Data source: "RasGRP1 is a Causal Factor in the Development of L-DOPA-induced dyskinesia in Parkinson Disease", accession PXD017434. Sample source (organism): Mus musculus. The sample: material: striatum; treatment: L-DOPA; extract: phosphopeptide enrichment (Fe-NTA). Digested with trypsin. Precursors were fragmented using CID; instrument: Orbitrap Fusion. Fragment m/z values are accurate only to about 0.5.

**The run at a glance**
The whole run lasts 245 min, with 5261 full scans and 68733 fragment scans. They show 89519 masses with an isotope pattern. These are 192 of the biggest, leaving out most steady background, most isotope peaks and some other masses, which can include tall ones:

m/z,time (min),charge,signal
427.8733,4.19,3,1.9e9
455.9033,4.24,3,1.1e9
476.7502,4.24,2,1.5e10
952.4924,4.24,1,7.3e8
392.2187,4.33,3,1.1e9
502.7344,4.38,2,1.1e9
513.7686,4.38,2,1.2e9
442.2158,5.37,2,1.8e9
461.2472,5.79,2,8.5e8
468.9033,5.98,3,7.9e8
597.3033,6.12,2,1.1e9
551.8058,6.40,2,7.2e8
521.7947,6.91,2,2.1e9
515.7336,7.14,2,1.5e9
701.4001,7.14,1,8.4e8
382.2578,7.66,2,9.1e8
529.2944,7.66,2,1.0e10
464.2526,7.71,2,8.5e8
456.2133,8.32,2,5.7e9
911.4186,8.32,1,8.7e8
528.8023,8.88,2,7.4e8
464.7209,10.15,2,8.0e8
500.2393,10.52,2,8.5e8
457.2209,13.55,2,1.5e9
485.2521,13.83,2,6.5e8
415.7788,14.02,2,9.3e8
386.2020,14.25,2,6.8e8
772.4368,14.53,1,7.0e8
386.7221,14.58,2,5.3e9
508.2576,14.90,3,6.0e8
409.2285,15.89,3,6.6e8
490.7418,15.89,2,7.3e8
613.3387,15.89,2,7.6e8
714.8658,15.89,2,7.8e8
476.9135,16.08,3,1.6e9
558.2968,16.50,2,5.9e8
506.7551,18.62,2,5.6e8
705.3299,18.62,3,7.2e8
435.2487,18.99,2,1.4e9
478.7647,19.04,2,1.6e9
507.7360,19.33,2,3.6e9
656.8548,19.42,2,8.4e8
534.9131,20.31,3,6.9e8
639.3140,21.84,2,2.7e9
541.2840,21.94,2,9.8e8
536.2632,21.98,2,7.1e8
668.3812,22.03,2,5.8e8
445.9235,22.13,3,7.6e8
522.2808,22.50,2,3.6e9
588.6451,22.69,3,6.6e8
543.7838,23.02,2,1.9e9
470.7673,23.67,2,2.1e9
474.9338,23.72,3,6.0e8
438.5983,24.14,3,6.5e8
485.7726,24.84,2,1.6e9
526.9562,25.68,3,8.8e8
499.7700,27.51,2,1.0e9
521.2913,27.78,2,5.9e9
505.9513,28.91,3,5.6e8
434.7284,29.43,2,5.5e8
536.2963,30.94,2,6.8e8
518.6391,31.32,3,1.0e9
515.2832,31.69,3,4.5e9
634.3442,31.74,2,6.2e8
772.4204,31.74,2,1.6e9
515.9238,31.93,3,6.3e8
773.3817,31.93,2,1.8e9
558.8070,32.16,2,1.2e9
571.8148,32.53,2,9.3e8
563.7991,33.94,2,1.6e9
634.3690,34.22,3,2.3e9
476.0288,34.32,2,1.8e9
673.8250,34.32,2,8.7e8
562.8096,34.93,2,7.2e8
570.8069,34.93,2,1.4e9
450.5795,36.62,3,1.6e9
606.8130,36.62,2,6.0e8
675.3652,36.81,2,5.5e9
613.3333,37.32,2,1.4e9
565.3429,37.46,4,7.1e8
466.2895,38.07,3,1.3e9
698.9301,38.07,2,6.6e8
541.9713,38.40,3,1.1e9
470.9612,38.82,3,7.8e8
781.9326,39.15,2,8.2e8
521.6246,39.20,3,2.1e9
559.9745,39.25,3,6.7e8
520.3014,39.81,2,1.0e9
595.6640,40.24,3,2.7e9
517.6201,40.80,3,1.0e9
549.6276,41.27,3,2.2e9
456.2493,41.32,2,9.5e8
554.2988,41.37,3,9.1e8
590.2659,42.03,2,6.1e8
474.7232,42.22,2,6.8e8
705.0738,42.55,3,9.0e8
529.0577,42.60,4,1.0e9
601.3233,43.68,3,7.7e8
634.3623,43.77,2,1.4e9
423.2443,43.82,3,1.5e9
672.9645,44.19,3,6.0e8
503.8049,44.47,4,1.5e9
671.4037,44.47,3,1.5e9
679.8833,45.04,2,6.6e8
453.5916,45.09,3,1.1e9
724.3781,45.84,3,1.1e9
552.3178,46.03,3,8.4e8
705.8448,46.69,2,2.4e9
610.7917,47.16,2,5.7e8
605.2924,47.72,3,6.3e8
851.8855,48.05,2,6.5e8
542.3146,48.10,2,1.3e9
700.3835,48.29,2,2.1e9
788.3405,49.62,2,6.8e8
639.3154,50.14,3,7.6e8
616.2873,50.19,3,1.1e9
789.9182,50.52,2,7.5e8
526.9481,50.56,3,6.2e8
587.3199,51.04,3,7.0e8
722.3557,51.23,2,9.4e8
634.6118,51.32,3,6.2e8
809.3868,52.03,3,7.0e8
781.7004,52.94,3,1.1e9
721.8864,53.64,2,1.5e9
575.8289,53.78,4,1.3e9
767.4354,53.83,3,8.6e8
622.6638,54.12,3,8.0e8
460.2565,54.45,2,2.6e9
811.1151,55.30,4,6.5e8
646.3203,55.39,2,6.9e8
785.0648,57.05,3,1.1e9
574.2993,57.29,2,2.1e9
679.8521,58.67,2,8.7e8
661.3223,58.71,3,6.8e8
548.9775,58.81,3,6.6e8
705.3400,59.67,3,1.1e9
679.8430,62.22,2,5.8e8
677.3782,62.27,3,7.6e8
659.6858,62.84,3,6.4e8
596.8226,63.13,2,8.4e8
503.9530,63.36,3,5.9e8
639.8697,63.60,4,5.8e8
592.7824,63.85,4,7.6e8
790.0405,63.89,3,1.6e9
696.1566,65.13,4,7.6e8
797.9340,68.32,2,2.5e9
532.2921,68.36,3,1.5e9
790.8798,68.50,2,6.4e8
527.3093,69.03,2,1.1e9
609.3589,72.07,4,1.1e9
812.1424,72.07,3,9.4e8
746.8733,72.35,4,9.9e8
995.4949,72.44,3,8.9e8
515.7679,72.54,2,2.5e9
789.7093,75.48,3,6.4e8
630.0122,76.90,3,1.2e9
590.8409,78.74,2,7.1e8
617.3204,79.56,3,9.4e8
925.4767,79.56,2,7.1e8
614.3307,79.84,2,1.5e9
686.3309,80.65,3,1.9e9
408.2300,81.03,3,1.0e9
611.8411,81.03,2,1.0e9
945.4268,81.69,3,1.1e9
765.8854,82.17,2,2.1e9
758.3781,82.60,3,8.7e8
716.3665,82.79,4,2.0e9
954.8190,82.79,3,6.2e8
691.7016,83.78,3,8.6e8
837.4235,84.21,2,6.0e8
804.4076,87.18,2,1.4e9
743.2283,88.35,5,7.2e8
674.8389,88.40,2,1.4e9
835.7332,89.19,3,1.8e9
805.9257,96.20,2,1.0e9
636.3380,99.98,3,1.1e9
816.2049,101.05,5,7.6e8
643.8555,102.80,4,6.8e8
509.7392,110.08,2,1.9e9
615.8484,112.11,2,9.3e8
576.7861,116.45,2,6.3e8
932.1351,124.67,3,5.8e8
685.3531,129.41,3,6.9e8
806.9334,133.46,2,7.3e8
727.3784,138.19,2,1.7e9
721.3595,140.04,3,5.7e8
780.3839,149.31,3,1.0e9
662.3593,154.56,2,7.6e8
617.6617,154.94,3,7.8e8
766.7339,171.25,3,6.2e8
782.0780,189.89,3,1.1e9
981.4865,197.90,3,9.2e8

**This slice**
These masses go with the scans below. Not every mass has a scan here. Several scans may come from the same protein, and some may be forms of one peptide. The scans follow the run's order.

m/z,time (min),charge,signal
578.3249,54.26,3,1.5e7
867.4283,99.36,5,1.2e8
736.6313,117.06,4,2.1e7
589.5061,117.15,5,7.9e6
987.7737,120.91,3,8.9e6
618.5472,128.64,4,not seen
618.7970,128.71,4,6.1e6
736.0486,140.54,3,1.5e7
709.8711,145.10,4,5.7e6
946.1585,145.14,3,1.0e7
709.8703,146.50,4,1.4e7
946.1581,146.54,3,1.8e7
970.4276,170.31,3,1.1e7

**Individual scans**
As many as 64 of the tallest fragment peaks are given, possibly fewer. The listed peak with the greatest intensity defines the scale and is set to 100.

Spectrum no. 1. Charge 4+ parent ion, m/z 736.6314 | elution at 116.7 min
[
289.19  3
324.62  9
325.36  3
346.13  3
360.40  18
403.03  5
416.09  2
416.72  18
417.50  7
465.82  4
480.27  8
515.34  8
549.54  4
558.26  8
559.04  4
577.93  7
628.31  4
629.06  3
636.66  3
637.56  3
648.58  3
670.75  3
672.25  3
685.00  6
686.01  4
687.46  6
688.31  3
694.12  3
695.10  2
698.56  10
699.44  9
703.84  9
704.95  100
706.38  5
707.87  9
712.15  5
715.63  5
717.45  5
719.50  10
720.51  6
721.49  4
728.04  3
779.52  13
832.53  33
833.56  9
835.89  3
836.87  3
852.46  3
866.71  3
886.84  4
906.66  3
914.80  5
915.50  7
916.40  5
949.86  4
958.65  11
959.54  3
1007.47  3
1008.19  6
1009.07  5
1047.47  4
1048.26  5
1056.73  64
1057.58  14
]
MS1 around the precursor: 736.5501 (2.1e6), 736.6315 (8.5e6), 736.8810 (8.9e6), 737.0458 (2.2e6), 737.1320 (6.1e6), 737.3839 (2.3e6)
Top candidate: [TMT6plex]-HIPAALPVSGTLSSSNPDLLQS[Phospho]HHR
Probability correct: 45%
Not ruled out: [TMT6plex]-HIPAALPVSGTLSSS[Phospho]NPDLLQSHHR, 15%; [TMT6plex]-HIPAALPVSGTLSS[Phospho]SNPDLLQSHHR, 15%; [TMT6plex]-HIPAALPVSGTLS[Phospho]SSNPDLLQSHHR, 10%
Same sequence; the site is what is uncertain.
Fragment annotation (best match):
[
289.19  3 = ?
324.62  9 = b4^2
325.36  3 = ?
346.13  3 = ?
360.40  18 = b5^2
403.03  5 = ?
416.09  2 = ?
416.72  18 = b6^2
417.50  7 = ?
465.82  4 = ?
480.27  8 = b2
515.34  8 = ?
549.54  4 = ?
558.26  8 = ?
559.04  4 = ?
577.93  7 = ?
628.31  4 = ?
629.06  3 = ?
636.66  3 = ?
637.56  3 = ?
648.58  3 = ?
670.75  3 = ?
672.25  3 = ?
685.00  6 = ?
686.01  4 = ?
687.46  6 = ?
688.31  3 = ?
694.12  3 = b12^2
695.10  2 = ?
698.56  10 = ?
699.44  9 = ?
703.84  9 = ?
704.95  100 = y19^3
706.38  5 = ?
707.87  9 = ?
712.15  5 = ?
715.63  5 = ?
717.45  5 = ?
719.50  10 = b5
720.51  6 = b5 13C
721.49  4 = ?
728.04  3 = ?
779.52  13 = y13^2
832.53  33 = b6
833.56  9 = b6 13C
835.89  3 = y14^2
836.87  3 = ?
852.46  3 = ?
866.71  3 = ?
886.84  4 = ?
906.66  3 = ?
914.80  5 = ?
915.50  7 = ?
916.40  5 = ?
949.86  4 = ?
958.65  11 = y17^2
959.54  3 = ?
1007.47  3 = ?
1008.19  6 = ?
1009.07  5 = ?
1047.47  4 = ?
1048.26  5 = ?
1056.73  64 = y19^2
1057.58  14 = ?
]

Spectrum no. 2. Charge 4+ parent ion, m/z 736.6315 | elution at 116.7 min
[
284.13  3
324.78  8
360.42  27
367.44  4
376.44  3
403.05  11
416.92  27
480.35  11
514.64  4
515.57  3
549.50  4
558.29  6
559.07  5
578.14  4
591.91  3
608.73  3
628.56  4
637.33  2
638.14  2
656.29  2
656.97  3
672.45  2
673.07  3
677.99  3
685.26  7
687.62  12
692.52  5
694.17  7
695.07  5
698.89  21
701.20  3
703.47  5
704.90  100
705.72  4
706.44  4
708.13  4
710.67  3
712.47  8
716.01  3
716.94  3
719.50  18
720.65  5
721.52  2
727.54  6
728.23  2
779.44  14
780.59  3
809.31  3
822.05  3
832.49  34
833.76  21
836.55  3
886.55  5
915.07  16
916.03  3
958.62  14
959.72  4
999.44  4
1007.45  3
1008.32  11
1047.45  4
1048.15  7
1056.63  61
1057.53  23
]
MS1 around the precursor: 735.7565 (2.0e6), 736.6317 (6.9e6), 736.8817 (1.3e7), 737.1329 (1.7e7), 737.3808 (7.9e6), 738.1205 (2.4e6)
Top candidate: [TMT6plex]-HIPAALPVSGTLSSSNPDLLQS[Phospho]HHR
Probability correct: 55%
Not ruled out: [TMT6plex]-HIPAALPVSGTLSSS[Phospho]NPDLLQSHHR, 25%; [TMT6plex]-HIPAALPVSGTLS[Phospho]SSNPDLLQSHHR, 10%; [TMT6plex]-HIPAALPVSGTLSS[Phospho]SNPDLLQSHHR, 10%
Same sequence; the site is what is uncertain.
Fragment annotation (best match):
[
284.13  3 = ?
324.78  8 = b4^2
360.42  27 = b5^2
367.44  4 = ?
376.44  3 = ?
403.05  11 = ?
416.92  27 = b6^2
480.35  11 = b2
514.64  4 = ?
515.57  3 = ?
549.50  4 = ?
558.29  6 = ?
559.07  5 = ?
578.14  4 = ?
591.91  3 = ?
608.73  3 = ?
628.56  4 = ?
637.33  2 = ?
638.14  2 = ?
656.29  2 = ?
656.97  3 = ?
672.45  2 = ?
673.07  3 = ?
677.99  3 = ?
685.26  7 = ?
687.62  12 = ?
692.52  5 = ?
694.17  7 = ?
695.07  5 = ?
698.89  21 = y19-18^3
701.20  3 = ?
703.47  5 = ?
704.90  100 = y19^3
705.72  4 = ?
706.44  4 = ?
708.13  4 = ?
710.67  3 = ?
712.47  8 = ?
716.01  3 = ?
716.94  3 = ?
719.50  18 = b5
720.65  5 = b5 13C
721.52  2 = ?
727.54  6 = ?
728.23  2 = ?
779.44  14 = y13^2
780.59  3 = ?
809.31  3 = ?
822.05  3 = ?
832.49  34 = b6
833.76  21 = ?
836.55  3 = ?
886.55  5 = y15^2
915.07  16 = y16^2
916.03  3 = ?
958.62  14 = y17^2
959.72  4 = ?
999.44  4 = ?
1007.45  3 = ?
1008.32  11 = y18^2
1047.45  4 = ?
1048.15  7 = ?
1056.63  61 = y19^2
1057.53  23 = ?
]

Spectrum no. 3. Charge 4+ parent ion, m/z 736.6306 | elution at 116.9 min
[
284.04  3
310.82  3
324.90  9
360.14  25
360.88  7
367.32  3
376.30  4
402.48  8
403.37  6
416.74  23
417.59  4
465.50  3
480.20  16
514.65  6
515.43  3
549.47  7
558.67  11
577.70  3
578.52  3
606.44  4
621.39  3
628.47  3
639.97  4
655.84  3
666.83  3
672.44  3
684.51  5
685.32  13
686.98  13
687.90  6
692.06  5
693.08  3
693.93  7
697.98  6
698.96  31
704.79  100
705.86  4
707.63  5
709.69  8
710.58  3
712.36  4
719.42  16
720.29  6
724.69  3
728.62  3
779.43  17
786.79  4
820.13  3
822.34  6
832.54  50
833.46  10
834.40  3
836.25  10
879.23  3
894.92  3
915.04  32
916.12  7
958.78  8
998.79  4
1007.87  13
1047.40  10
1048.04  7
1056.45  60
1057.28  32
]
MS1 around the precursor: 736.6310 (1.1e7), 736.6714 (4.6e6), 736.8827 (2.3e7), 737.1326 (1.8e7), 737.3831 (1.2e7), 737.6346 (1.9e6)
Top candidate: [TMT6plex]-HIPAALPVSGTLSSSNPDLLQS[Phospho]HHR
Probability correct: 60%
Not ruled out: [TMT6plex]-HIPAALPVSGTLSSS[Phospho]NPDLLQSHHR, 20%; [TMT6plex]-HIPAALPVSGTLSS[Phospho]SNPDLLQSHHR, 10%; [TMT6plex]-HIPAALPVSGTLS[Phospho]SSNPDLLQSHHR, 5%
Same sequence; the site is what is uncertain.
Fragment annotation (best match):
[
284.04  3 = ?
310.82  3 = ?
324.90  9 = b4^2
360.14  25 = b5^2
360.88  7 = ?
367.32  3 = b1
376.30  4 = ?
402.48  8 = ?
403.37  6 = ?
416.74  23 = b6^2
417.59  4 = ?
465.50  3 = ?
480.20  16 = b2
514.65  6 = ?
515.43  3 = ?
549.47  7 = ?
558.67  11 = b9^2 or y15-98^3
577.70  3 = ?
578.52  3 = ?
606.44  4 = ?
621.39  3 = ?
628.47  3 = ?
639.97  4 = ?
655.84  3 = ?
666.83  3 = ?
672.44  3 = ?
684.51  5 = ?
685.32  13 = b12-18^2 or b12-17^2
686.98  13 = y12-98^2
687.90  6 = ?
692.06  5 = ?
693.08  3 = ?
693.93  7 = b12^2
697.98  6 = ?
698.96  31 = ?
704.79  100 = y19^3
705.86  4 = ?
707.63  5 = ?
709.69  8 = ?
710.58  3 = ?
712.36  4 = ?
719.42  16 = b5
720.29  6 = b5 13C
724.69  3 = ?
728.62  3 = ?
779.43  17 = y13^2
786.79  4 = ?
820.13  3 = ?
822.34  6 = ?
832.54  50 = b6
833.46  10 = b6 13C
834.40  3 = ?
836.25  10 = y14^2
879.23  3 = ?
894.92  3 = ?
915.04  32 = y16^2
916.12  7 = ?
958.78  8 = y17^2 or y18-98^2
998.79  4 = ?
1007.87  13 = y18^2 or y19-98^2
1047.40  10 = y19-18^2
1048.04  7 = ?
1056.45  60 = y19^2
1057.28  32 = ?
]

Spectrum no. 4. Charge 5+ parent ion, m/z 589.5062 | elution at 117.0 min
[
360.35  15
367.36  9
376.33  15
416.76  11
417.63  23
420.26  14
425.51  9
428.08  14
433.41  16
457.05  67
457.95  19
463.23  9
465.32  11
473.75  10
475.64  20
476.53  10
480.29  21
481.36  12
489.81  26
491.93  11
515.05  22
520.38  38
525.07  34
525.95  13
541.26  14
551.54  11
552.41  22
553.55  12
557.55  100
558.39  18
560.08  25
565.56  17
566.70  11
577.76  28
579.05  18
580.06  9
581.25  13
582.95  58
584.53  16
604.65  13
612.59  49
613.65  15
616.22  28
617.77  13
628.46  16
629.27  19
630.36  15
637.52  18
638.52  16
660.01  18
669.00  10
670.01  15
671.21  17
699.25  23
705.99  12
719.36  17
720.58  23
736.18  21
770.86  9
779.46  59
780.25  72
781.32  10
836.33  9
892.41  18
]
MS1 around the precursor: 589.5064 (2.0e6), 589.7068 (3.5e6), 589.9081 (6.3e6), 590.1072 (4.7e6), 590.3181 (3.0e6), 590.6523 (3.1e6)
Top candidate: [TMT6plex]-HIPAALPVSGTLSSSNPDLLQS[Phospho]HHR
Probability correct: 55%
Not ruled out: [TMT6plex]-HIPAALPVSGTLSSS[Phospho]NPDLLQSHHR, 20%; [TMT6plex]-HIPAALPVSGTLSS[Phospho]SNPDLLQSHHR, 15%; [TMT6plex]-HIPAALPVSGTLS[Phospho]SSNPDLLQSHHR, 5%
Same sequence; the site is what is uncertain.
Fragment annotation (best match):
[
360.35  15 = ?
367.36  9 = b1
376.33  15 = ?
416.76  11 = ?
417.63  23 = ?
420.26  14 = ?
425.51  9 = ?
428.08  14 = ?
433.41  16 = ?
457.05  67 = ?
457.95  19 = ?
463.23  9 = ?
465.32  11 = ?
473.75  10 = ?
475.64  20 = ?
476.53  10 = ?
480.29  21 = b2
481.36  12 = ?
489.81  26 = ?
491.93  11 = ?
515.05  22 = b8^2
520.38  38 = y13^3
525.07  34 = ?
525.95  13 = ?
541.26  14 = ?
551.54  11 = ?
552.41  22 = ?
553.55  12 = ?
557.55  100 = y14^3
558.39  18 = ?
560.08  25 = ?
565.56  17 = ?
566.70  11 = ?
577.76  28 = ?
579.05  18 = ?
580.06  9 = ?
581.25  13 = ?
582.95  58 = ?
584.53  16 = ?
604.65  13 = ?
612.59  49 = ?
613.65  15 = ?
616.22  28 = y4
617.77  13 = ?
628.46  16 = ?
629.27  19 = ?
630.36  15 = ?
637.52  18 = b11^2
638.52  16 = ?
660.01  18 = ?
669.00  10 = ?
670.01  15 = ?
671.21  17 = ?
699.25  23 = ?
705.99  12 = ?
719.36  17 = b5
720.58  23 = ?
736.18  21 = ?
770.86  9 = ?
779.46  59 = y13^2
780.25  72 = ?
781.32  10 = ?
836.33  9 = ?
892.41  18 = ?
]

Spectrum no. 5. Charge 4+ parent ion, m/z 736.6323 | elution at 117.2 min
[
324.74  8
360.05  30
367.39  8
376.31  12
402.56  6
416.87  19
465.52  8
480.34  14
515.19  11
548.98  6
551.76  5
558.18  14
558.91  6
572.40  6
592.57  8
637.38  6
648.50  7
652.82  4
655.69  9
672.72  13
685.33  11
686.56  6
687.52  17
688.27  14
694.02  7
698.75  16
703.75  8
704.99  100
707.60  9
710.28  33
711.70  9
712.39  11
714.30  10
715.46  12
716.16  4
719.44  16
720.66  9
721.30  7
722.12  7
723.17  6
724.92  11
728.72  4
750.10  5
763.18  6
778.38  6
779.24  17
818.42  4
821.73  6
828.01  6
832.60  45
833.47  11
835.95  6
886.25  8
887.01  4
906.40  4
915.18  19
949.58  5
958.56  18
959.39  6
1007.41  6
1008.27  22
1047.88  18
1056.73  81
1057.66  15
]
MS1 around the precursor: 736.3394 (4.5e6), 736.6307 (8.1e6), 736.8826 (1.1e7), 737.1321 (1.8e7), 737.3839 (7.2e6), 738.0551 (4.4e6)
Top candidate: [TMT6plex]-HIPAALPVSGTLSS[Phospho]SNPDLLQSHHR
Probability correct: 30%
Not ruled out: [TMT6plex]-HIPAALPVSGTLSSSNPDLLQS[Phospho]HHR, 25%; [TMT6plex]-HIPAALPVSGTLSSS[Phospho]NPDLLQSHHR, 25%; [TMT6plex]-HIPAALPVSGTLS[Phospho]SSNPDLLQSHHR, 15%
Same sequence; the site is what is uncertain.
Fragment annotation (best match):
[
324.74  8 = b4^2
360.05  30 = b5^2
367.39  8 = b1
376.31  12 = ?
402.56  6 = ?
416.87  19 = b6^2
465.52  8 = ?
480.34  14 = b2
515.19  11 = ?
548.98  6 = ?
551.76  5 = ?
558.18  14 = ?
558.91  6 = ?
572.40  6 = ?
592.57  8 = ?
637.38  6 = b11^2
648.50  7 = b4
652.82  4 = ?
655.69  9 = ?
672.72  13 = ?
685.33  11 = ?
686.56  6 = ?
687.52  17 = ?
688.27  14 = ?
694.02  7 = b12^2
698.75  16 = ?
703.75  8 = ?
704.99  100 = y19^3
707.60  9 = ?
710.28  33 = ?
711.70  9 = ?
712.39  11 = p-98^4
714.30  10 = ?
715.46  12 = ?
716.16  4 = ?
719.44  16 = b5
720.66  9 = ?
721.30  7 = ?
722.12  7 = ?
723.17  6 = ?
724.92  11 = ?
728.72  4 = ?
750.10  5 = ?
763.18  6 = ?
778.38  6 = ?
779.24  17 = y13^2
818.42  4 = ?
821.73  6 = ?
828.01  6 = ?
832.60  45 = b6
833.47  11 = b6 13C
835.95  6 = y14^2
886.25  8 = ?
887.01  4 = ?
906.40  4 = ?
915.18  19 = y16^2
949.58  5 = ?
958.56  18 = y17^2
959.39  6 = ?
1007.41  6 = ?
1008.27  22 = y18^2
1047.88  18 = ?
1056.73  81 = y19^2
1057.66  15 = ?
]

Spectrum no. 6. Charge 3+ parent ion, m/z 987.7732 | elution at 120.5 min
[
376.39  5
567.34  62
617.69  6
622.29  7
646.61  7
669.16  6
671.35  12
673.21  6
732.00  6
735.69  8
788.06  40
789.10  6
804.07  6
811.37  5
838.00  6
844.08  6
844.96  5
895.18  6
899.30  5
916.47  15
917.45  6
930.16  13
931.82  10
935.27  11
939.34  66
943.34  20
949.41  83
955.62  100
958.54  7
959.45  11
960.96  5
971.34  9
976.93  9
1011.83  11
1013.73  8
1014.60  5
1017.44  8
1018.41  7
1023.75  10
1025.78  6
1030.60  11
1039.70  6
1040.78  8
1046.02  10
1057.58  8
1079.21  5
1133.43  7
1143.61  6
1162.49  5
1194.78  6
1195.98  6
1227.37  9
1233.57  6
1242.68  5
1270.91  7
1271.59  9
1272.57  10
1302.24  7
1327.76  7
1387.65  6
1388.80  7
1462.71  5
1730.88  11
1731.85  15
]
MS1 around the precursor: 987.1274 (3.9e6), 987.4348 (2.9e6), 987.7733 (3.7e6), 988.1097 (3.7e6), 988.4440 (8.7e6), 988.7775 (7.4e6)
Top candidate: [TMT6plex]-QAEDTISNASSQLSS[Phospho]PPTS[Phospho]PQSSPR
Probability correct: 45%
Not ruled out: [TMT6plex]-QAEDTISNASSQLS[Phospho]SPPTS[Phospho]PQSSPR, 5%; [TMT6plex]-QAEDTISNASSQLSSPPT[Phospho]S[Phospho]PQSSPR, 5%; [TMT6plex]-QAEDTISNASSQLSS[Phospho]PPTSPQSS[Phospho]PR, 5%
Same sequence; the site is what is uncertain.
Fragment annotation (best match):
[
376.39  5 = ?
567.34  62 = y10^2
617.69  6 = ?
622.29  7 = ?
646.61  7 = ?
669.16  6 = ?
671.35  12 = y6
673.21  6 = b4
732.00  6 = ?
735.69  8 = ?
788.06  40 = b13^2
789.10  6 = ?
804.07  6 = ?
811.37  5 = ?
838.00  6 = ?
844.08  6 = ?
844.96  5 = ?
895.18  6 = ?
899.30  5 = ?
916.47  15 = ?
917.45  6 = ?
930.16  13 = ?
931.82  10 = ?
935.27  11 = ?
939.34  66 = y8
943.34  20 = ?
949.41  83 = ?
955.62  100 = ?
958.54  7 = ?
959.45  11 = ?
960.96  5 = ?
971.34  9 = ?
976.93  9 = ?
1011.83  11 = b17^2
1013.73  8 = b18-98^2
1014.60  5 = ?
1017.44  8 = ?
1018.41  7 = ?
1023.75  10 = ?
1025.78  6 = ?
1030.60  11 = ?
1039.70  6 = ?
1040.78  8 = ?
1046.02  10 = ?
1057.58  8 = ?
1079.21  5 = ?
1133.43  7 = y10
1143.61  6 = ?
1162.49  5 = ?
1194.78  6 = b20^2
1195.98  6 = ?
1227.37  9 = ?
1233.57  6 = ?
1242.68  5 = ?
1270.91  7 = ?
1271.59  9 = ?
1272.57  10 = ?
1302.24  7 = b22^2
1327.76  7 = ?
1387.65  6 = y12
1388.80  7 = ?
1462.71  5 = ?
1730.88  11 = b15-98
1731.85  15 = ?
]

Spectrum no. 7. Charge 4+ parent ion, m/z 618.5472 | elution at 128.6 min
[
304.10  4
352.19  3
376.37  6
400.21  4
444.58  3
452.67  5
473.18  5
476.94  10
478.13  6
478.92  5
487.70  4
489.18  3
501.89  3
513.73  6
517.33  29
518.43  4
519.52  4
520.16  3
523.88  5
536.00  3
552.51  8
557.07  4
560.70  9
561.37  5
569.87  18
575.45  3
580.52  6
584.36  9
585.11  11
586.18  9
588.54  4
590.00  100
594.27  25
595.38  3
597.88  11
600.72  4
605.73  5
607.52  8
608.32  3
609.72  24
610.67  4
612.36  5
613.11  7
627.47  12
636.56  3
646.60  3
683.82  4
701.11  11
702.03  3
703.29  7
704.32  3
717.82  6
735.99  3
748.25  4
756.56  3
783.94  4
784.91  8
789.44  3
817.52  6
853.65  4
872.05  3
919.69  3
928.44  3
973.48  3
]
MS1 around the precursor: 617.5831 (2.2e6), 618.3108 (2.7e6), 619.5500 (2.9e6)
Top candidate: [TMT6plex]-SSIVSNSS[Phospho]FDSVPVSLHDER
Probability correct: 40%
Not ruled out: [TMT6plex]-SSIVSNSSFDS[Phospho]VPVSLHDER, 30%; [TMT6plex]-SSIVSNS[Phospho]SFDSVPVSLHDER, 15%; [TMT6plex]-SSIVSNSSFDSVPVS[Phospho]LHDER, 10%
Same sequence; the site is what is uncertain.
Fragment annotation (best match):
[
304.10  4 = y2
352.19  3 = ?
376.37  6 = ?
400.21  4 = ?
444.58  3 = ?
452.67  5 = ?
473.18  5 = ?
476.94  10 = y8^2
478.13  6 = ?
478.92  5 = ?
487.70  4 = ?
489.18  3 = ?
501.89  3 = ?
513.73  6 = ?
517.33  29 = b3
518.43  4 = b3 13C
519.52  4 = ?
520.16  3 = ?
523.88  5 = ?
536.00  3 = ?
552.51  8 = y14^3
557.07  4 = ?
560.70  9 = ?
561.37  5 = ?
569.87  18 = y10^2
575.45  3 = ?
580.52  6 = ?
584.36  9 = ?
585.11  11 = ?
586.18  9 = ?
588.54  4 = ?
590.00  100 = ?
594.27  25 = p-98^4
595.38  3 = ?
597.88  11 = ?
600.72  4 = ?
605.73  5 = ?
607.52  8 = ?
608.32  3 = ?
609.72  24 = ?
610.67  4 = ?
612.36  5 = ?
613.11  7 = ?
627.47  12 = y11^2
636.56  3 = ?
646.60  3 = ?
683.82  4 = ?
701.11  11 = y12^2
702.03  3 = ?
703.29  7 = b5
704.32  3 = b5 13C
717.82  6 = ?
735.99  3 = ?
748.25  4 = ?
756.56  3 = ?
783.94  4 = ?
784.91  8 = ?
789.44  3 = ?
817.52  6 = b6
853.65  4 = ?
872.05  3 = ?
919.69  3 = ?
928.44  3 = ?
973.48  3 = b8-98
]

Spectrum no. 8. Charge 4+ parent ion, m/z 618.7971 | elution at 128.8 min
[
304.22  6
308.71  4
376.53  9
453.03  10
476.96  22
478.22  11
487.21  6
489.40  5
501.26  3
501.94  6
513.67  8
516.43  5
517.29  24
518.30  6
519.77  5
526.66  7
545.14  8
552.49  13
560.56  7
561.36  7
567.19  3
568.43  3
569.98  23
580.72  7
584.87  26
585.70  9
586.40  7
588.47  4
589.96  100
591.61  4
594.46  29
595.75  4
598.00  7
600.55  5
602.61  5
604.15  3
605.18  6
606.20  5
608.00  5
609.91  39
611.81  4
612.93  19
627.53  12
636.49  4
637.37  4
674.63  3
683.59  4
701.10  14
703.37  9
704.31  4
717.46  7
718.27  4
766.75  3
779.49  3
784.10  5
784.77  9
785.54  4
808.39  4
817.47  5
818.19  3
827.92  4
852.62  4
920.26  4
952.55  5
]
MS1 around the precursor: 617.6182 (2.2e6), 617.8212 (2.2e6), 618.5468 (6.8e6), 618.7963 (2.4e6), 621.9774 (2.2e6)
Top candidate: [TMT6plex]-SSIVSNSS[Phospho]FDSVPVSLHDER with an M+1 precursor
Probability correct: 45%
Not ruled out: [TMT6plex]-SSIVSNS[Phospho]SFDSVPVSLHDER with an M+1 precursor, 25%; [TMT6plex]-SSIVSNSSFDS[Phospho]VPVSLHDER with an M+1 precursor, 15%
Same sequence; the site is what is uncertain.
Fragment annotation (best match):
[
304.22  6 = y2
308.71  4 = ?
376.53  9 = ?
453.03  10 = b7^2
476.96  22 = y8^2
478.22  11 = ?
487.21  6 = ?
489.40  5 = a3
501.26  3 = ?
501.94  6 = ?
513.67  8 = ?
516.43  5 = ?
517.29  24 = b3
518.30  6 = b3 13C
519.77  5 = ?
526.66  7 = ?
545.14  8 = ?
552.49  13 = y14^3
560.56  7 = ?
561.36  7 = ?
567.19  3 = ?
568.43  3 = ?
569.98  23 = y10^2
580.72  7 = ?
584.87  26 = ?
585.70  9 = ?
586.40  7 = ?
588.47  4 = ?
589.96  100 = ?
591.61  4 = ?
594.46  29 = p-98^4
595.75  4 = ?
598.00  7 = ?
600.55  5 = ?
602.61  5 = ?
604.15  3 = ?
605.18  6 = ?
606.20  5 = ?
608.00  5 = ?
609.91  39 = b9^2
611.81  4 = ?
612.93  19 = ?
627.53  12 = y11^2
636.49  4 = ?
637.37  4 = ?
674.63  3 = ?
683.59  4 = ?
701.10  14 = y12^2
703.37  9 = b5
704.31  4 = b5 13C
717.46  7 = ?
718.27  4 = ?
766.75  3 = ?
779.49  3 = ?
784.10  5 = ?
784.77  9 = y13^2
785.54  4 = ?
808.39  4 = ?
817.47  5 = b6
818.19  3 = ?
827.92  4 = y14^2
852.62  4 = ?
920.26  4 = ?
952.55  5 = y8
]

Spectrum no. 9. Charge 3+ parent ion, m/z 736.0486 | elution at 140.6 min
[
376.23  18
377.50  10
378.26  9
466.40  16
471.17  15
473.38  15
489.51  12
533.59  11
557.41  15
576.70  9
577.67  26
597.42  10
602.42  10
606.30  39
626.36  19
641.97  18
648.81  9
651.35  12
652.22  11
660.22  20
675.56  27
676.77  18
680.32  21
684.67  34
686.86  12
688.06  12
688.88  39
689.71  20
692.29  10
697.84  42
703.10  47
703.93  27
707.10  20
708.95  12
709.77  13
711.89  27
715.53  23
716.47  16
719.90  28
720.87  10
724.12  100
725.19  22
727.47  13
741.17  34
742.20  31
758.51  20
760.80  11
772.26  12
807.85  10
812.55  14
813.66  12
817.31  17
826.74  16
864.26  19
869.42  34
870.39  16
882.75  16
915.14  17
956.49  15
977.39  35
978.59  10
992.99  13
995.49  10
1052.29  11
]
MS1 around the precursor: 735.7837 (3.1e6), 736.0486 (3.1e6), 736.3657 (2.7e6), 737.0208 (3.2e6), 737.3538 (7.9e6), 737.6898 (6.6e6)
Top candidate: [TMT6plex]-VLS[Phospho]ADSLGPTSGAPSPAITR
Probability correct: 55%
Not ruled out: [TMT6plex]-VLSADS[Phospho]LGPTSGAPSPAITR, 40%
Same sequence; the site is what is uncertain.
Fragment annotation (best match):
[
376.23  18 = ?
377.50  10 = ?
378.26  9 = ?
466.40  16 = ?
471.17  15 = ?
473.38  15 = ?
489.51  12 = ?
533.59  11 = ?
557.41  15 = y5
576.70  9 = ?
577.67  26 = y12^2
597.42  10 = ?
602.42  10 = ?
606.30  39 = y13^2
626.36  19 = ?
641.97  18 = ?
648.81  9 = b12-98^2
651.35  12 = ?
652.22  11 = ?
660.22  20 = ?
675.56  27 = ?
676.77  18 = ?
680.32  21 = b4
684.67  34 = b13-98^2
686.86  12 = ?
688.06  12 = ?
688.88  39 = b12-18^2
689.71  20 = ?
692.29  10 = ?
697.84  42 = b12^2
703.10  47 = p-98^3
703.93  27 = ?
707.10  20 = ?
708.95  12 = ?
709.77  13 = ?
711.89  27 = ?
715.53  23 = ?
716.47  16 = ?
719.90  28 = ?
720.87  10 = ?
724.12  100 = ?
725.19  22 = ?
727.47  13 = ?
741.17  34 = y7
742.20  31 = ?
758.51  20 = ?
760.80  11 = ?
772.26  12 = ?
807.85  10 = ?
812.55  14 = y8
813.66  12 = ?
817.31  17 = ?
826.74  16 = ?
864.26  19 = ?
869.42  34 = y9
870.39  16 = y9 13C
882.75  16 = ?
915.14  17 = ?
956.49  15 = y10
977.39  35 = b7-18
978.59  10 = b7-18 13C
992.99  13 = ?
995.49  10 = b7
1052.29  11 = ?
]

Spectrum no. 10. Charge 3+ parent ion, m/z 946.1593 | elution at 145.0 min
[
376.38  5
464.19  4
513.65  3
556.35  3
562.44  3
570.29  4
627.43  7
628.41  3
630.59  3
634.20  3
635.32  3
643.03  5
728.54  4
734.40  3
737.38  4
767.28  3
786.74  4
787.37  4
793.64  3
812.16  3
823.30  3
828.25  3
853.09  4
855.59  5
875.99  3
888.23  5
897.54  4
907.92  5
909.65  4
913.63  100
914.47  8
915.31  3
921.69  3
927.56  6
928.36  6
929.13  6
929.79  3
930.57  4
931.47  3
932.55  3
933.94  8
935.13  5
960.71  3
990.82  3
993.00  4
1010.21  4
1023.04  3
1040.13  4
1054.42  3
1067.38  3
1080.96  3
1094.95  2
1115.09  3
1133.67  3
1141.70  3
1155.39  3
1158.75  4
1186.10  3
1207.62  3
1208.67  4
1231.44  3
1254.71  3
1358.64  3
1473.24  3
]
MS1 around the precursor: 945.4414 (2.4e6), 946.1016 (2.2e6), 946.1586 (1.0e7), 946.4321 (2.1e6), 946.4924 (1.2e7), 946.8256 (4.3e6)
Top candidate: [TMT6plex]-SLGS[Phospho]LSQGSANATVLDVAQTGGHK[TMT6plex]
Probability correct: 55%
Not ruled out: [TMT6plex]-S[Phospho]LGSLSQGSANATVLDVAQTGGHK[TMT6plex], 25%; [TMT6plex]-SLGSLS[Phospho]QGSANATVLDVAQTGGHK[TMT6plex], 10%; [TMT6plex]-SLGSLSQGS[Phospho]ANATVLDVAQTGGHK[TMT6plex], 5%
Same sequence; the site is what is uncertain.
Fragment annotation (best match):
[
376.38  5 = y1
464.19  4 = ?
513.65  3 = ?
556.35  3 = b4-98
562.44  3 = ?
570.29  4 = y3
627.43  7 = y4
628.41  3 = y4 13C
630.59  3 = ?
634.20  3 = ?
635.32  3 = ?
643.03  5 = b12-98^2
728.54  4 = ?
734.40  3 = ?
737.38  4 = ?
767.28  3 = ?
786.74  4 = ?
787.37  4 = ?
793.64  3 = ?
812.16  3 = ?
823.30  3 = ?
828.25  3 = ?
853.09  4 = ?
855.59  5 = ?
875.99  3 = ?
888.23  5 = ?
897.54  4 = ?
907.92  5 = ?
909.65  4 = y7-18
913.63  100 = p-98^3
914.47  8 = ?
915.31  3 = ?
921.69  3 = ?
927.56  6 = y7
928.36  6 = ?
929.13  6 = ?
929.79  3 = ?
930.57  4 = ?
931.47  3 = ?
932.55  3 = ?
933.94  8 = ?
935.13  5 = ?
960.71  3 = ?
990.82  3 = ?
993.00  4 = ?
1010.21  4 = ?
1023.04  3 = ?
1040.13  4 = ?
1054.42  3 = ?
1067.38  3 = ?
1080.96  3 = ?
1094.95  2 = ?
1115.09  3 = ?
1133.67  3 = ?
1141.70  3 = y9
1155.39  3 = y22-98^2
1158.75  4 = ?
1186.10  3 = ?
1207.62  3 = ?
1208.67  4 = ?
1231.44  3 = ?
1254.71  3 = y10
1358.64  3 = ?
1473.24  3 = ?
]

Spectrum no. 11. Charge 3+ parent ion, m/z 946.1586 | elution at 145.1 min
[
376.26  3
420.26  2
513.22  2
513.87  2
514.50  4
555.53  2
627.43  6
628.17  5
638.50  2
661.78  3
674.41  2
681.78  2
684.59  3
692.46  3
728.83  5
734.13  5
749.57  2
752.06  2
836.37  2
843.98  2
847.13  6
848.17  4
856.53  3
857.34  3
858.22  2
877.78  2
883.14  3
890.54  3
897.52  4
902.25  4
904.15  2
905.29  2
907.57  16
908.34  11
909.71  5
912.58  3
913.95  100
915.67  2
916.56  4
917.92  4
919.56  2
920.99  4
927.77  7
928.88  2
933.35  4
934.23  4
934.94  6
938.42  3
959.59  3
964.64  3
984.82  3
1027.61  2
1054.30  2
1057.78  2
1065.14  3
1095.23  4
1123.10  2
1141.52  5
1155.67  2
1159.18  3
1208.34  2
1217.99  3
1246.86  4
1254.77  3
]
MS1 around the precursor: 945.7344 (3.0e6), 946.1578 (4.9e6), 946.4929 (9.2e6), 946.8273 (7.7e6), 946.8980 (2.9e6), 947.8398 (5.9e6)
Top candidate: [TMT6plex]-SLGSLSQGS[Phospho]ANATVLDVAQTGGHK[TMT6plex]
Probability correct: 50%
Not ruled out: [TMT6plex]-SLGSLSQGSANAT[Phospho]VLDVAQTGGHK[TMT6plex], 25%; [TMT6plex]-SLGS[Phospho]LSQGSANATVLDVAQTGGHK[TMT6plex], 5%
Same sequence; the site is what is uncertain.
Fragment annotation (best match):
[
376.26  3 = y1
420.26  2 = ?
513.22  2 = ?
513.87  2 = ?
514.50  4 = ?
555.53  2 = ?
627.43  6 = y4
628.17  5 = ?
638.50  2 = ?
661.78  3 = ?
674.41  2 = ?
681.78  2 = ?
684.59  3 = ?
692.46  3 = ?
728.83  5 = ?
734.13  5 = ?
749.57  2 = ?
752.06  2 = ?
836.37  2 = ?
843.98  2 = ?
847.13  6 = ?
848.17  4 = ?
856.53  3 = y6
857.34  3 = ?
858.22  2 = ?
877.78  2 = ?
883.14  3 = ?
890.54  3 = y16-98^2
897.52  4 = ?
902.25  4 = ?
904.15  2 = ?
905.29  2 = ?
907.57  16 = ?
908.34  11 = ?
909.71  5 = ?
912.58  3 = ?
913.95  100 = p-98^3
915.67  2 = ?
916.56  4 = ?
917.92  4 = ?
919.56  2 = ?
920.99  4 = ?
927.77  7 = ?
928.88  2 = ?
933.35  4 = ?
934.23  4 = ?
934.94  6 = ?
938.42  3 = ?
959.59  3 = b8
964.64  3 = ?
984.82  3 = ?
1027.61  2 = ?
1054.30  2 = ?
1057.78  2 = ?
1065.14  3 = ?
1095.23  4 = ?
1123.10  2 = ?
1141.52  5 = y9
1155.67  2 = ?
1159.18  3 = ?
1208.34  2 = ?
1217.99  3 = ?
1246.86  4 = ?
1254.77  3 = y10
]

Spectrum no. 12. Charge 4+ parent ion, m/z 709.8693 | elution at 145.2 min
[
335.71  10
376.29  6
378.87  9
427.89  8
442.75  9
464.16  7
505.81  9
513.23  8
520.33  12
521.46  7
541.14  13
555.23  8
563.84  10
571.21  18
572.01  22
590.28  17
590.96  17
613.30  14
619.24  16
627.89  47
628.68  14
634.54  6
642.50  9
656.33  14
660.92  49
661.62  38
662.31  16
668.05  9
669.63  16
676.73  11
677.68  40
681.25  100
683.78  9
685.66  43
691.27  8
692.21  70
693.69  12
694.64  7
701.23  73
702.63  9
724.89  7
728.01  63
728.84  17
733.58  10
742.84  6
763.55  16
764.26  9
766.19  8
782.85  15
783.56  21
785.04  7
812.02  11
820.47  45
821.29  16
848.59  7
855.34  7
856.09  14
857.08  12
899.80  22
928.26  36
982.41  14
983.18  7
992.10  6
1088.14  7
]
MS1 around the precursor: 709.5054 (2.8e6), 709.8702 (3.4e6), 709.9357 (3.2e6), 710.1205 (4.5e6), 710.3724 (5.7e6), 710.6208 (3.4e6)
Top candidate: [TMT6plex]-SLGS[Phospho]LSQGSANATVLDVAQTGGHK[TMT6plex]
Probability correct: 60%
Not ruled out: [TMT6plex]-S[Phospho]LGSLSQGSANATVLDVAQTGGHK[TMT6plex], 25%; [TMT6plex]-SLGSLS[Phospho]QGSANATVLDVAQTGGHK[TMT6plex], 10%
Same sequence; the site is what is uncertain.
Fragment annotation (best match):
[
335.71  10 = ?
376.29  6 = y1
378.87  9 = ?
427.89  8 = ?
442.75  9 = ?
464.16  7 = y7^2
505.81  9 = ?
513.23  8 = y2
520.33  12 = ?
521.46  7 = ?
541.14  13 = ?
555.23  8 = ?
563.84  10 = ?
571.21  18 = y15^3 or y9^2
572.01  22 = ?
590.28  17 = ?
590.96  17 = ?
613.30  14 = ?
619.24  16 = ?
627.89  47 = y10^2
628.68  14 = ?
634.54  6 = ?
642.50  9 = ?
656.33  14 = ?
660.92  49 = ?
661.62  38 = y18^3
662.31  16 = ?
668.05  9 = ?
669.63  16 = ?
676.73  11 = ?
677.68  40 = y11^2
681.25  100 = ?
683.78  9 = ?
685.66  43 = p-98^4
691.27  8 = ?
692.21  70 = b12^2
693.69  12 = ?
694.64  7 = ?
701.23  73 = ?
702.63  9 = ?
724.89  7 = ?
728.01  63 = y12^2
728.84  17 = ?
733.58  10 = ?
742.84  6 = ?
763.55  16 = y13^2
764.26  9 = ?
766.19  8 = ?
782.85  15 = b14-18^2
783.56  21 = ?
785.04  7 = ?
812.02  11 = ?
820.47  45 = y14^2
821.29  16 = ?
848.59  7 = b15^2
855.34  7 = ?
856.09  14 = y15^2
857.08  12 = ?
899.80  22 = y16^2
928.26  36 = y17^2
982.41  14 = b7
983.18  7 = ?
992.10  6 = y18^2
1088.14  7 = ?
]

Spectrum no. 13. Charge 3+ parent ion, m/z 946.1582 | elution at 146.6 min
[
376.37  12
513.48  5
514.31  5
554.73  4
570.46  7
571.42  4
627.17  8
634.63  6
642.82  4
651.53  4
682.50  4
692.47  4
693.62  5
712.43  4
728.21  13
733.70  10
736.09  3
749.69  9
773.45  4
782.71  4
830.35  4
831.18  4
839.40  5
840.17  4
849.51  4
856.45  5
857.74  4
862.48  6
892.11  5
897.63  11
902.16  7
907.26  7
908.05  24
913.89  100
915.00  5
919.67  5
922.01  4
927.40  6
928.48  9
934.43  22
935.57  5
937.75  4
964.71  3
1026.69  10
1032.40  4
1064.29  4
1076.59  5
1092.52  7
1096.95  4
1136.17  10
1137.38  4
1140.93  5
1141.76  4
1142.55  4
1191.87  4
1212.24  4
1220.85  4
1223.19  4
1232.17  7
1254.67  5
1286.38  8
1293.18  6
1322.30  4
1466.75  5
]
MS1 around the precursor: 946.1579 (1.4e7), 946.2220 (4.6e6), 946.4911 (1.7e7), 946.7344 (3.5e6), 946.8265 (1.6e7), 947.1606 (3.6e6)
Top candidate: [TMT6plex]-SLGS[Phospho]LSQGSANATVLDVAQTGGHK[TMT6plex]
Probability correct: 25%
Not ruled out: [TMT6plex]-SLGSLSQGS[Phospho]ANATVLDVAQTGGHK[TMT6plex], 25%; [TMT6plex]-S[Phospho]LGSLSQGSANATVLDVAQTGGHK[TMT6plex], 20%; [TMT6plex]-SLGSLS[Phospho]QGSANATVLDVAQTGGHK[TMT6plex], 20%
Same sequence; the site is what is uncertain.
Fragment annotation (best match):
[
376.37  12 = y1
513.48  5 = ?
514.31  5 = ?
554.73  4 = ?
570.46  7 = y3
571.42  4 = ?
627.17  8 = y4
634.63  6 = ?
642.82  4 = b12-98^2
651.53  4 = ?
682.50  4 = ?
692.47  4 = ?
693.62  5 = ?
712.43  4 = ?
728.21  13 = y12^2 or y5
733.70  10 = ?
736.09  3 = ?
749.69  9 = ?
773.45  4 = ?
782.71  4 = ?
830.35  4 = ?
831.18  4 = ?
839.40  5 = ?
840.17  4 = ?
849.51  4 = ?
856.45  5 = y6
857.74  4 = ?
862.48  6 = ?
892.11  5 = ?
897.63  11 = ?
902.16  7 = ?
907.26  7 = ?
908.05  24 = ?
913.89  100 = p-98^3
915.00  5 = ?
919.67  5 = ?
922.01  4 = ?
927.40  6 = y7
928.48  9 = y17^2
934.43  22 = ?
935.57  5 = ?
937.75  4 = ?
964.71  3 = ?
1026.69  10 = y8
1032.40  4 = ?
1064.29  4 = ?
1076.59  5 = ?
1092.52  7 = ?
1096.95  4 = ?
1136.17  10 = ?
1137.38  4 = ?
1140.93  5 = ?
1141.76  4 = ?
1142.55  4 = ?
1191.87  4 = ?
1212.24  4 = ?
1220.85  4 = ?
1223.19  4 = ?
1232.17  7 = ?
1254.67  5 = y10
1286.38  8 = ?
1293.18  6 = ?
1322.30  4 = ?
1466.75  5 = ?
]

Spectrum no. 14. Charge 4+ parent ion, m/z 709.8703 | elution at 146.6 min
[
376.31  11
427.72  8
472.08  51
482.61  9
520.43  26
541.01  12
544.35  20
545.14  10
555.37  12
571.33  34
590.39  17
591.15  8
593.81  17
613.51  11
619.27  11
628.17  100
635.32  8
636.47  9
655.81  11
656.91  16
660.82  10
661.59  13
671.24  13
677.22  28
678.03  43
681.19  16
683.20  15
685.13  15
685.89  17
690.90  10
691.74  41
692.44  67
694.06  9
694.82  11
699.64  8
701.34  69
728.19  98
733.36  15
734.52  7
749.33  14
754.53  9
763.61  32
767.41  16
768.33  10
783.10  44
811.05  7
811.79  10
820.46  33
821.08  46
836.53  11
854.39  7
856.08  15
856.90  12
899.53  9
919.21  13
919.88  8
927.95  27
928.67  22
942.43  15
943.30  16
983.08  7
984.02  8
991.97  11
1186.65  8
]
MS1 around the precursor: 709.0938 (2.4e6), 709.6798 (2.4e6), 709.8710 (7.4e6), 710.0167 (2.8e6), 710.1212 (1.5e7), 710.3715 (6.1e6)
Top candidate: [TMT6plex]-S[Phospho]LGSLSQGSANATVLDVAQTGGHK[TMT6plex]
Probability correct: 65%
Not ruled out: [TMT6plex]-SLGS[Phospho]LSQGSANATVLDVAQTGGHK[TMT6plex], 30%
Same sequence; the site is what is uncertain.
Fragment annotation (best match):
[
376.31  11 = y1
427.72  8 = ?
472.08  51 = ?
482.61  9 = ?
520.43  26 = ?
541.01  12 = ?
544.35  20 = ?
545.14  10 = ?
555.37  12 = ?
571.33  34 = y9^2 or y15^3
590.39  17 = ?
591.15  8 = ?
593.81  17 = ?
613.51  11 = ?
619.27  11 = ?
628.17  100 = ?
635.32  8 = ?
636.47  9 = ?
655.81  11 = ?
656.91  16 = ?
660.82  10 = ?
661.59  13 = ?
671.24  13 = ?
677.22  28 = ?
678.03  43 = ?
681.19  16 = ?
683.20  15 = ?
685.13  15 = ?
685.89  17 = ?
690.90  10 = y19^3
691.74  41 = b12^2
692.44  67 = ?
694.06  9 = ?
694.82  11 = ?
699.64  8 = ?
701.34  69 = ?
728.19  98 = y5 or y12^2
733.36  15 = b13-18^2
734.52  7 = ?
749.33  14 = b5-18
754.53  9 = ?
763.61  32 = y13^2
767.41  16 = b5
768.33  10 = b5 13C
783.10  44 = b14-18^2
811.05  7 = ?
811.79  10 = ?
820.46  33 = y14^2
821.08  46 = ?
836.53  11 = ?
854.39  7 = b6
856.08  15 = y15^2
856.90  12 = ?
899.53  9 = y16^2
919.21  13 = ?
919.88  8 = ?
927.95  27 = y17^2
928.67  22 = ?
942.43  15 = ?
943.30  16 = ?
983.08  7 = y18-18^2
984.02  8 = ?
991.97  11 = y18^2
1186.65  8 = ?
]

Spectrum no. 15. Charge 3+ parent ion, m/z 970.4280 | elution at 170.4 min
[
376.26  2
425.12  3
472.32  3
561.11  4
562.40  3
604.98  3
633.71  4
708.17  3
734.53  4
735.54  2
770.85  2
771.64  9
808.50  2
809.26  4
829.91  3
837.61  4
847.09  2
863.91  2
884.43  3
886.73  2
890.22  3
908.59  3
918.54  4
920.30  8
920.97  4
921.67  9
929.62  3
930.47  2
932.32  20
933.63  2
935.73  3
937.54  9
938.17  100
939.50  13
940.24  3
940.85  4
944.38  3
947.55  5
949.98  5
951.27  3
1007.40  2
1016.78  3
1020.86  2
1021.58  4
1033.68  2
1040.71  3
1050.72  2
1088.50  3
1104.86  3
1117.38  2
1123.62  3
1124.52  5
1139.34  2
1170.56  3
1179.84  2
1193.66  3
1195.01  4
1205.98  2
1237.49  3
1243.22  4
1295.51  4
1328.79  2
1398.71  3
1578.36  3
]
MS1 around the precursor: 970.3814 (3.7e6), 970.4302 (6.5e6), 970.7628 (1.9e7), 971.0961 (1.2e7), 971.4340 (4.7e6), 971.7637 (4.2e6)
Top candidate: [TMT6plex]-LEPSDLS[Phospho]EDSEYDSIWTAHSYR
Probability correct: 80%
Not ruled out: [TMT6plex]-LEPSDLSEDS[Phospho]EYDSIWTAHSYR, 20%
Same sequence; the site is what is uncertain.
Fragment annotation (best match):
[
376.26  2 = ?
425.12  3 = y3
472.32  3 = b2
561.11  4 = ?
562.40  3 = y4
604.98  3 = ?
633.71  4 = ?
708.17  3 = ?
734.53  4 = y6
735.54  2 = y6 13C
770.85  2 = ?
771.64  9 = b5
808.50  2 = ?
809.26  4 = ?
829.91  3 = ?
837.61  4 = ?
847.09  2 = ?
863.91  2 = ?
884.43  3 = b6
886.73  2 = ?
890.22  3 = ?
908.59  3 = ?
918.54  4 = ?
920.30  8 = y7
920.97  4 = ?
921.67  9 = ?
929.62  3 = ?
930.47  2 = ?
932.32  20 = ?
933.63  2 = ?
935.73  3 = ?
937.54  9 = ?
938.17  100 = p-98^3
939.50  13 = ?
940.24  3 = ?
940.85  4 = ?
944.38  3 = ?
947.55  5 = ?
949.98  5 = ?
951.27  3 = ?
1007.40  2 = ?
1016.78  3 = ?
1020.86  2 = ?
1021.58  4 = ?
1033.68  2 = ?
1040.71  3 = ?
1050.72  2 = ?
1088.50  3 = b16^2
1104.86  3 = ?
1117.38  2 = ?
1123.62  3 = ?
1124.52  5 = ?
1139.34  2 = ?
1170.56  3 = y20-98^2
1179.84  2 = ?
1193.66  3 = ?
1195.01  4 = ?
1205.98  2 = ?
1237.49  3 = ?
1243.22  4 = b19^2
1295.51  4 = b9
1328.79  2 = ?
1398.71  3 = y11
1578.36  3 = ?
]

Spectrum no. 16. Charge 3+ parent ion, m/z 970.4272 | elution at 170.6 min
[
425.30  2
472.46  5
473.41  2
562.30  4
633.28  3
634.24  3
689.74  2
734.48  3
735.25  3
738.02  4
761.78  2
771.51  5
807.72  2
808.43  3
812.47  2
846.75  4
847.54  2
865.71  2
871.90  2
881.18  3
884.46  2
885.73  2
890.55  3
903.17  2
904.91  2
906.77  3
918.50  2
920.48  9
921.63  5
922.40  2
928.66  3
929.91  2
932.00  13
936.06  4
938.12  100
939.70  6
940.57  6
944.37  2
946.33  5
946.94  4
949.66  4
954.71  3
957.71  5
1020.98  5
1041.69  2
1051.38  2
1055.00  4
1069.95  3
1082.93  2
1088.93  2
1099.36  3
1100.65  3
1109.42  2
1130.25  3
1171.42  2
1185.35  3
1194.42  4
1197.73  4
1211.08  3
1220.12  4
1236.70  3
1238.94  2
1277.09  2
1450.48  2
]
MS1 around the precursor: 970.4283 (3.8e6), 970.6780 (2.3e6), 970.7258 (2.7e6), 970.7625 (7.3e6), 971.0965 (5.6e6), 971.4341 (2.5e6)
Top candidate: [TMT6plex]-LEPSDLS[Phospho]EDSEYDSIWTAHSYR
Probability correct: 85%
Not ruled out: [TMT6plex]-LEPSDLSEDS[Phospho]EYDSIWTAHSYR, 10%
Same sequence; the site is what is uncertain.
Fragment annotation (best match):
[
425.30  2 = y3
472.46  5 = b2
473.41  2 = ?
562.30  4 = y4
633.28  3 = ?
634.24  3 = ?
689.74  2 = ?
734.48  3 = y6
735.25  3 = ?
738.02  4 = ?
761.78  2 = ?
771.51  5 = b5
807.72  2 = ?
808.43  3 = ?
812.47  2 = ?
846.75  4 = ?
847.54  2 = ?
865.71  2 = ?
871.90  2 = ?
881.18  3 = ?
884.46  2 = ?
885.73  2 = ?
890.55  3 = ?
903.17  2 = ?
904.91  2 = ?
906.77  3 = ?
918.50  2 = ?
920.48  9 = y7
921.63  5 = y7 13C
922.40  2 = ?
928.66  3 = ?
929.91  2 = ?
932.00  13 = ?
936.06  4 = ?
938.12  100 = p-98^3
939.70  6 = ?
940.57  6 = ?
944.37  2 = ?
946.33  5 = ?
946.94  4 = ?
949.66  4 = ?
954.71  3 = ?
957.71  5 = ?
1020.98  5 = y17-98^2
1041.69  2 = ?
1051.38  2 = ?
1055.00  4 = ?
1069.95  3 = y17^2
1082.93  2 = ?
1088.93  2 = ?
1099.36  3 = ?
1100.65  3 = ?
1109.42  2 = ?
1130.25  3 = ?
1171.42  2 = ?
1185.35  3 = ?
1194.42  4 = b19-98^2
1197.73  4 = b9-98
1211.08  3 = ?
1220.12  4 = ?
1236.70  3 = ?
1238.94  2 = ?
1277.09  2 = ?
1450.48  2 = ?
]

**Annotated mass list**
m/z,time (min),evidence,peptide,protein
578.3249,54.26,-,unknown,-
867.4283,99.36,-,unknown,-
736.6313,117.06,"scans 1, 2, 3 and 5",[TMT6plex]-HIPAALPVSGTLSSSNPDLLQS[Phospho]HHR (site uncertain),Rapgef2
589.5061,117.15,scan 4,[TMT6plex]-HIPAALPVSGTLSSSNPDLLQS[Phospho]HHR (site uncertain),Rapgef2
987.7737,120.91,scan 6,[TMT6plex]-QAEDTISNASSQLSS[Phospho]PPTS[Phospho]PQSSPR (only a guess),"Rapgef2, if the peptide is right"
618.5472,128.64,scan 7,[TMT6plex]-SSIVSNSS[Phospho]FDSVPVSLHDER (site uncertain),Rapgef2
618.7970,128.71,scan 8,[TMT6plex]-SSIVSNSS[Phospho]FDSVPVSLHDER with an M+1 precursor (site uncertain),Rapgef2
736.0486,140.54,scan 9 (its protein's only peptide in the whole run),[TMT6plex]-VLS[Phospho]ADSLGPTSGAPSPAITR (site uncertain),Prr36 (rests on one peptide)
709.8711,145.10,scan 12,[TMT6plex]-SLGS[Phospho]LSQGSANATVLDVAQTGGHK[TMT6plex] (site uncertain),Rapgef2
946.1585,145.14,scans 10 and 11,[TMT6plex]-SLGS[Phospho]LSQGSANATVLDVAQTGGHK[TMT6plex] (site uncertain),Rapgef2
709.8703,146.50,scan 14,[TMT6plex]-S[Phospho]LGSLSQGSANATVLDVAQTGGHK[TMT6plex] (site uncertain),Rapgef2
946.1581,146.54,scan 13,[TMT6plex]-SLGS[Phospho]LSQGSANATVLDVAQTGGHK[TMT6plex] (site uncertain),Rapgef2
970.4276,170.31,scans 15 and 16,[TMT6plex]-LEPSDLS[Phospho]EDSEYDSIWTAHSYR (site uncertain),Arhgef7

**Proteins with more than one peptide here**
- Scans 1, 2, 3, 4, 5, 7, 8, 10, 11, 12, 13 and 14: 3 peptides of Rap guanine nucleotide exchange factor 2 (Rapgef2, Q8CHG7). These scans cover residues 571-595, 930-953 and 1151-1170 of its 1496 residues. Scan 6 may belong here too.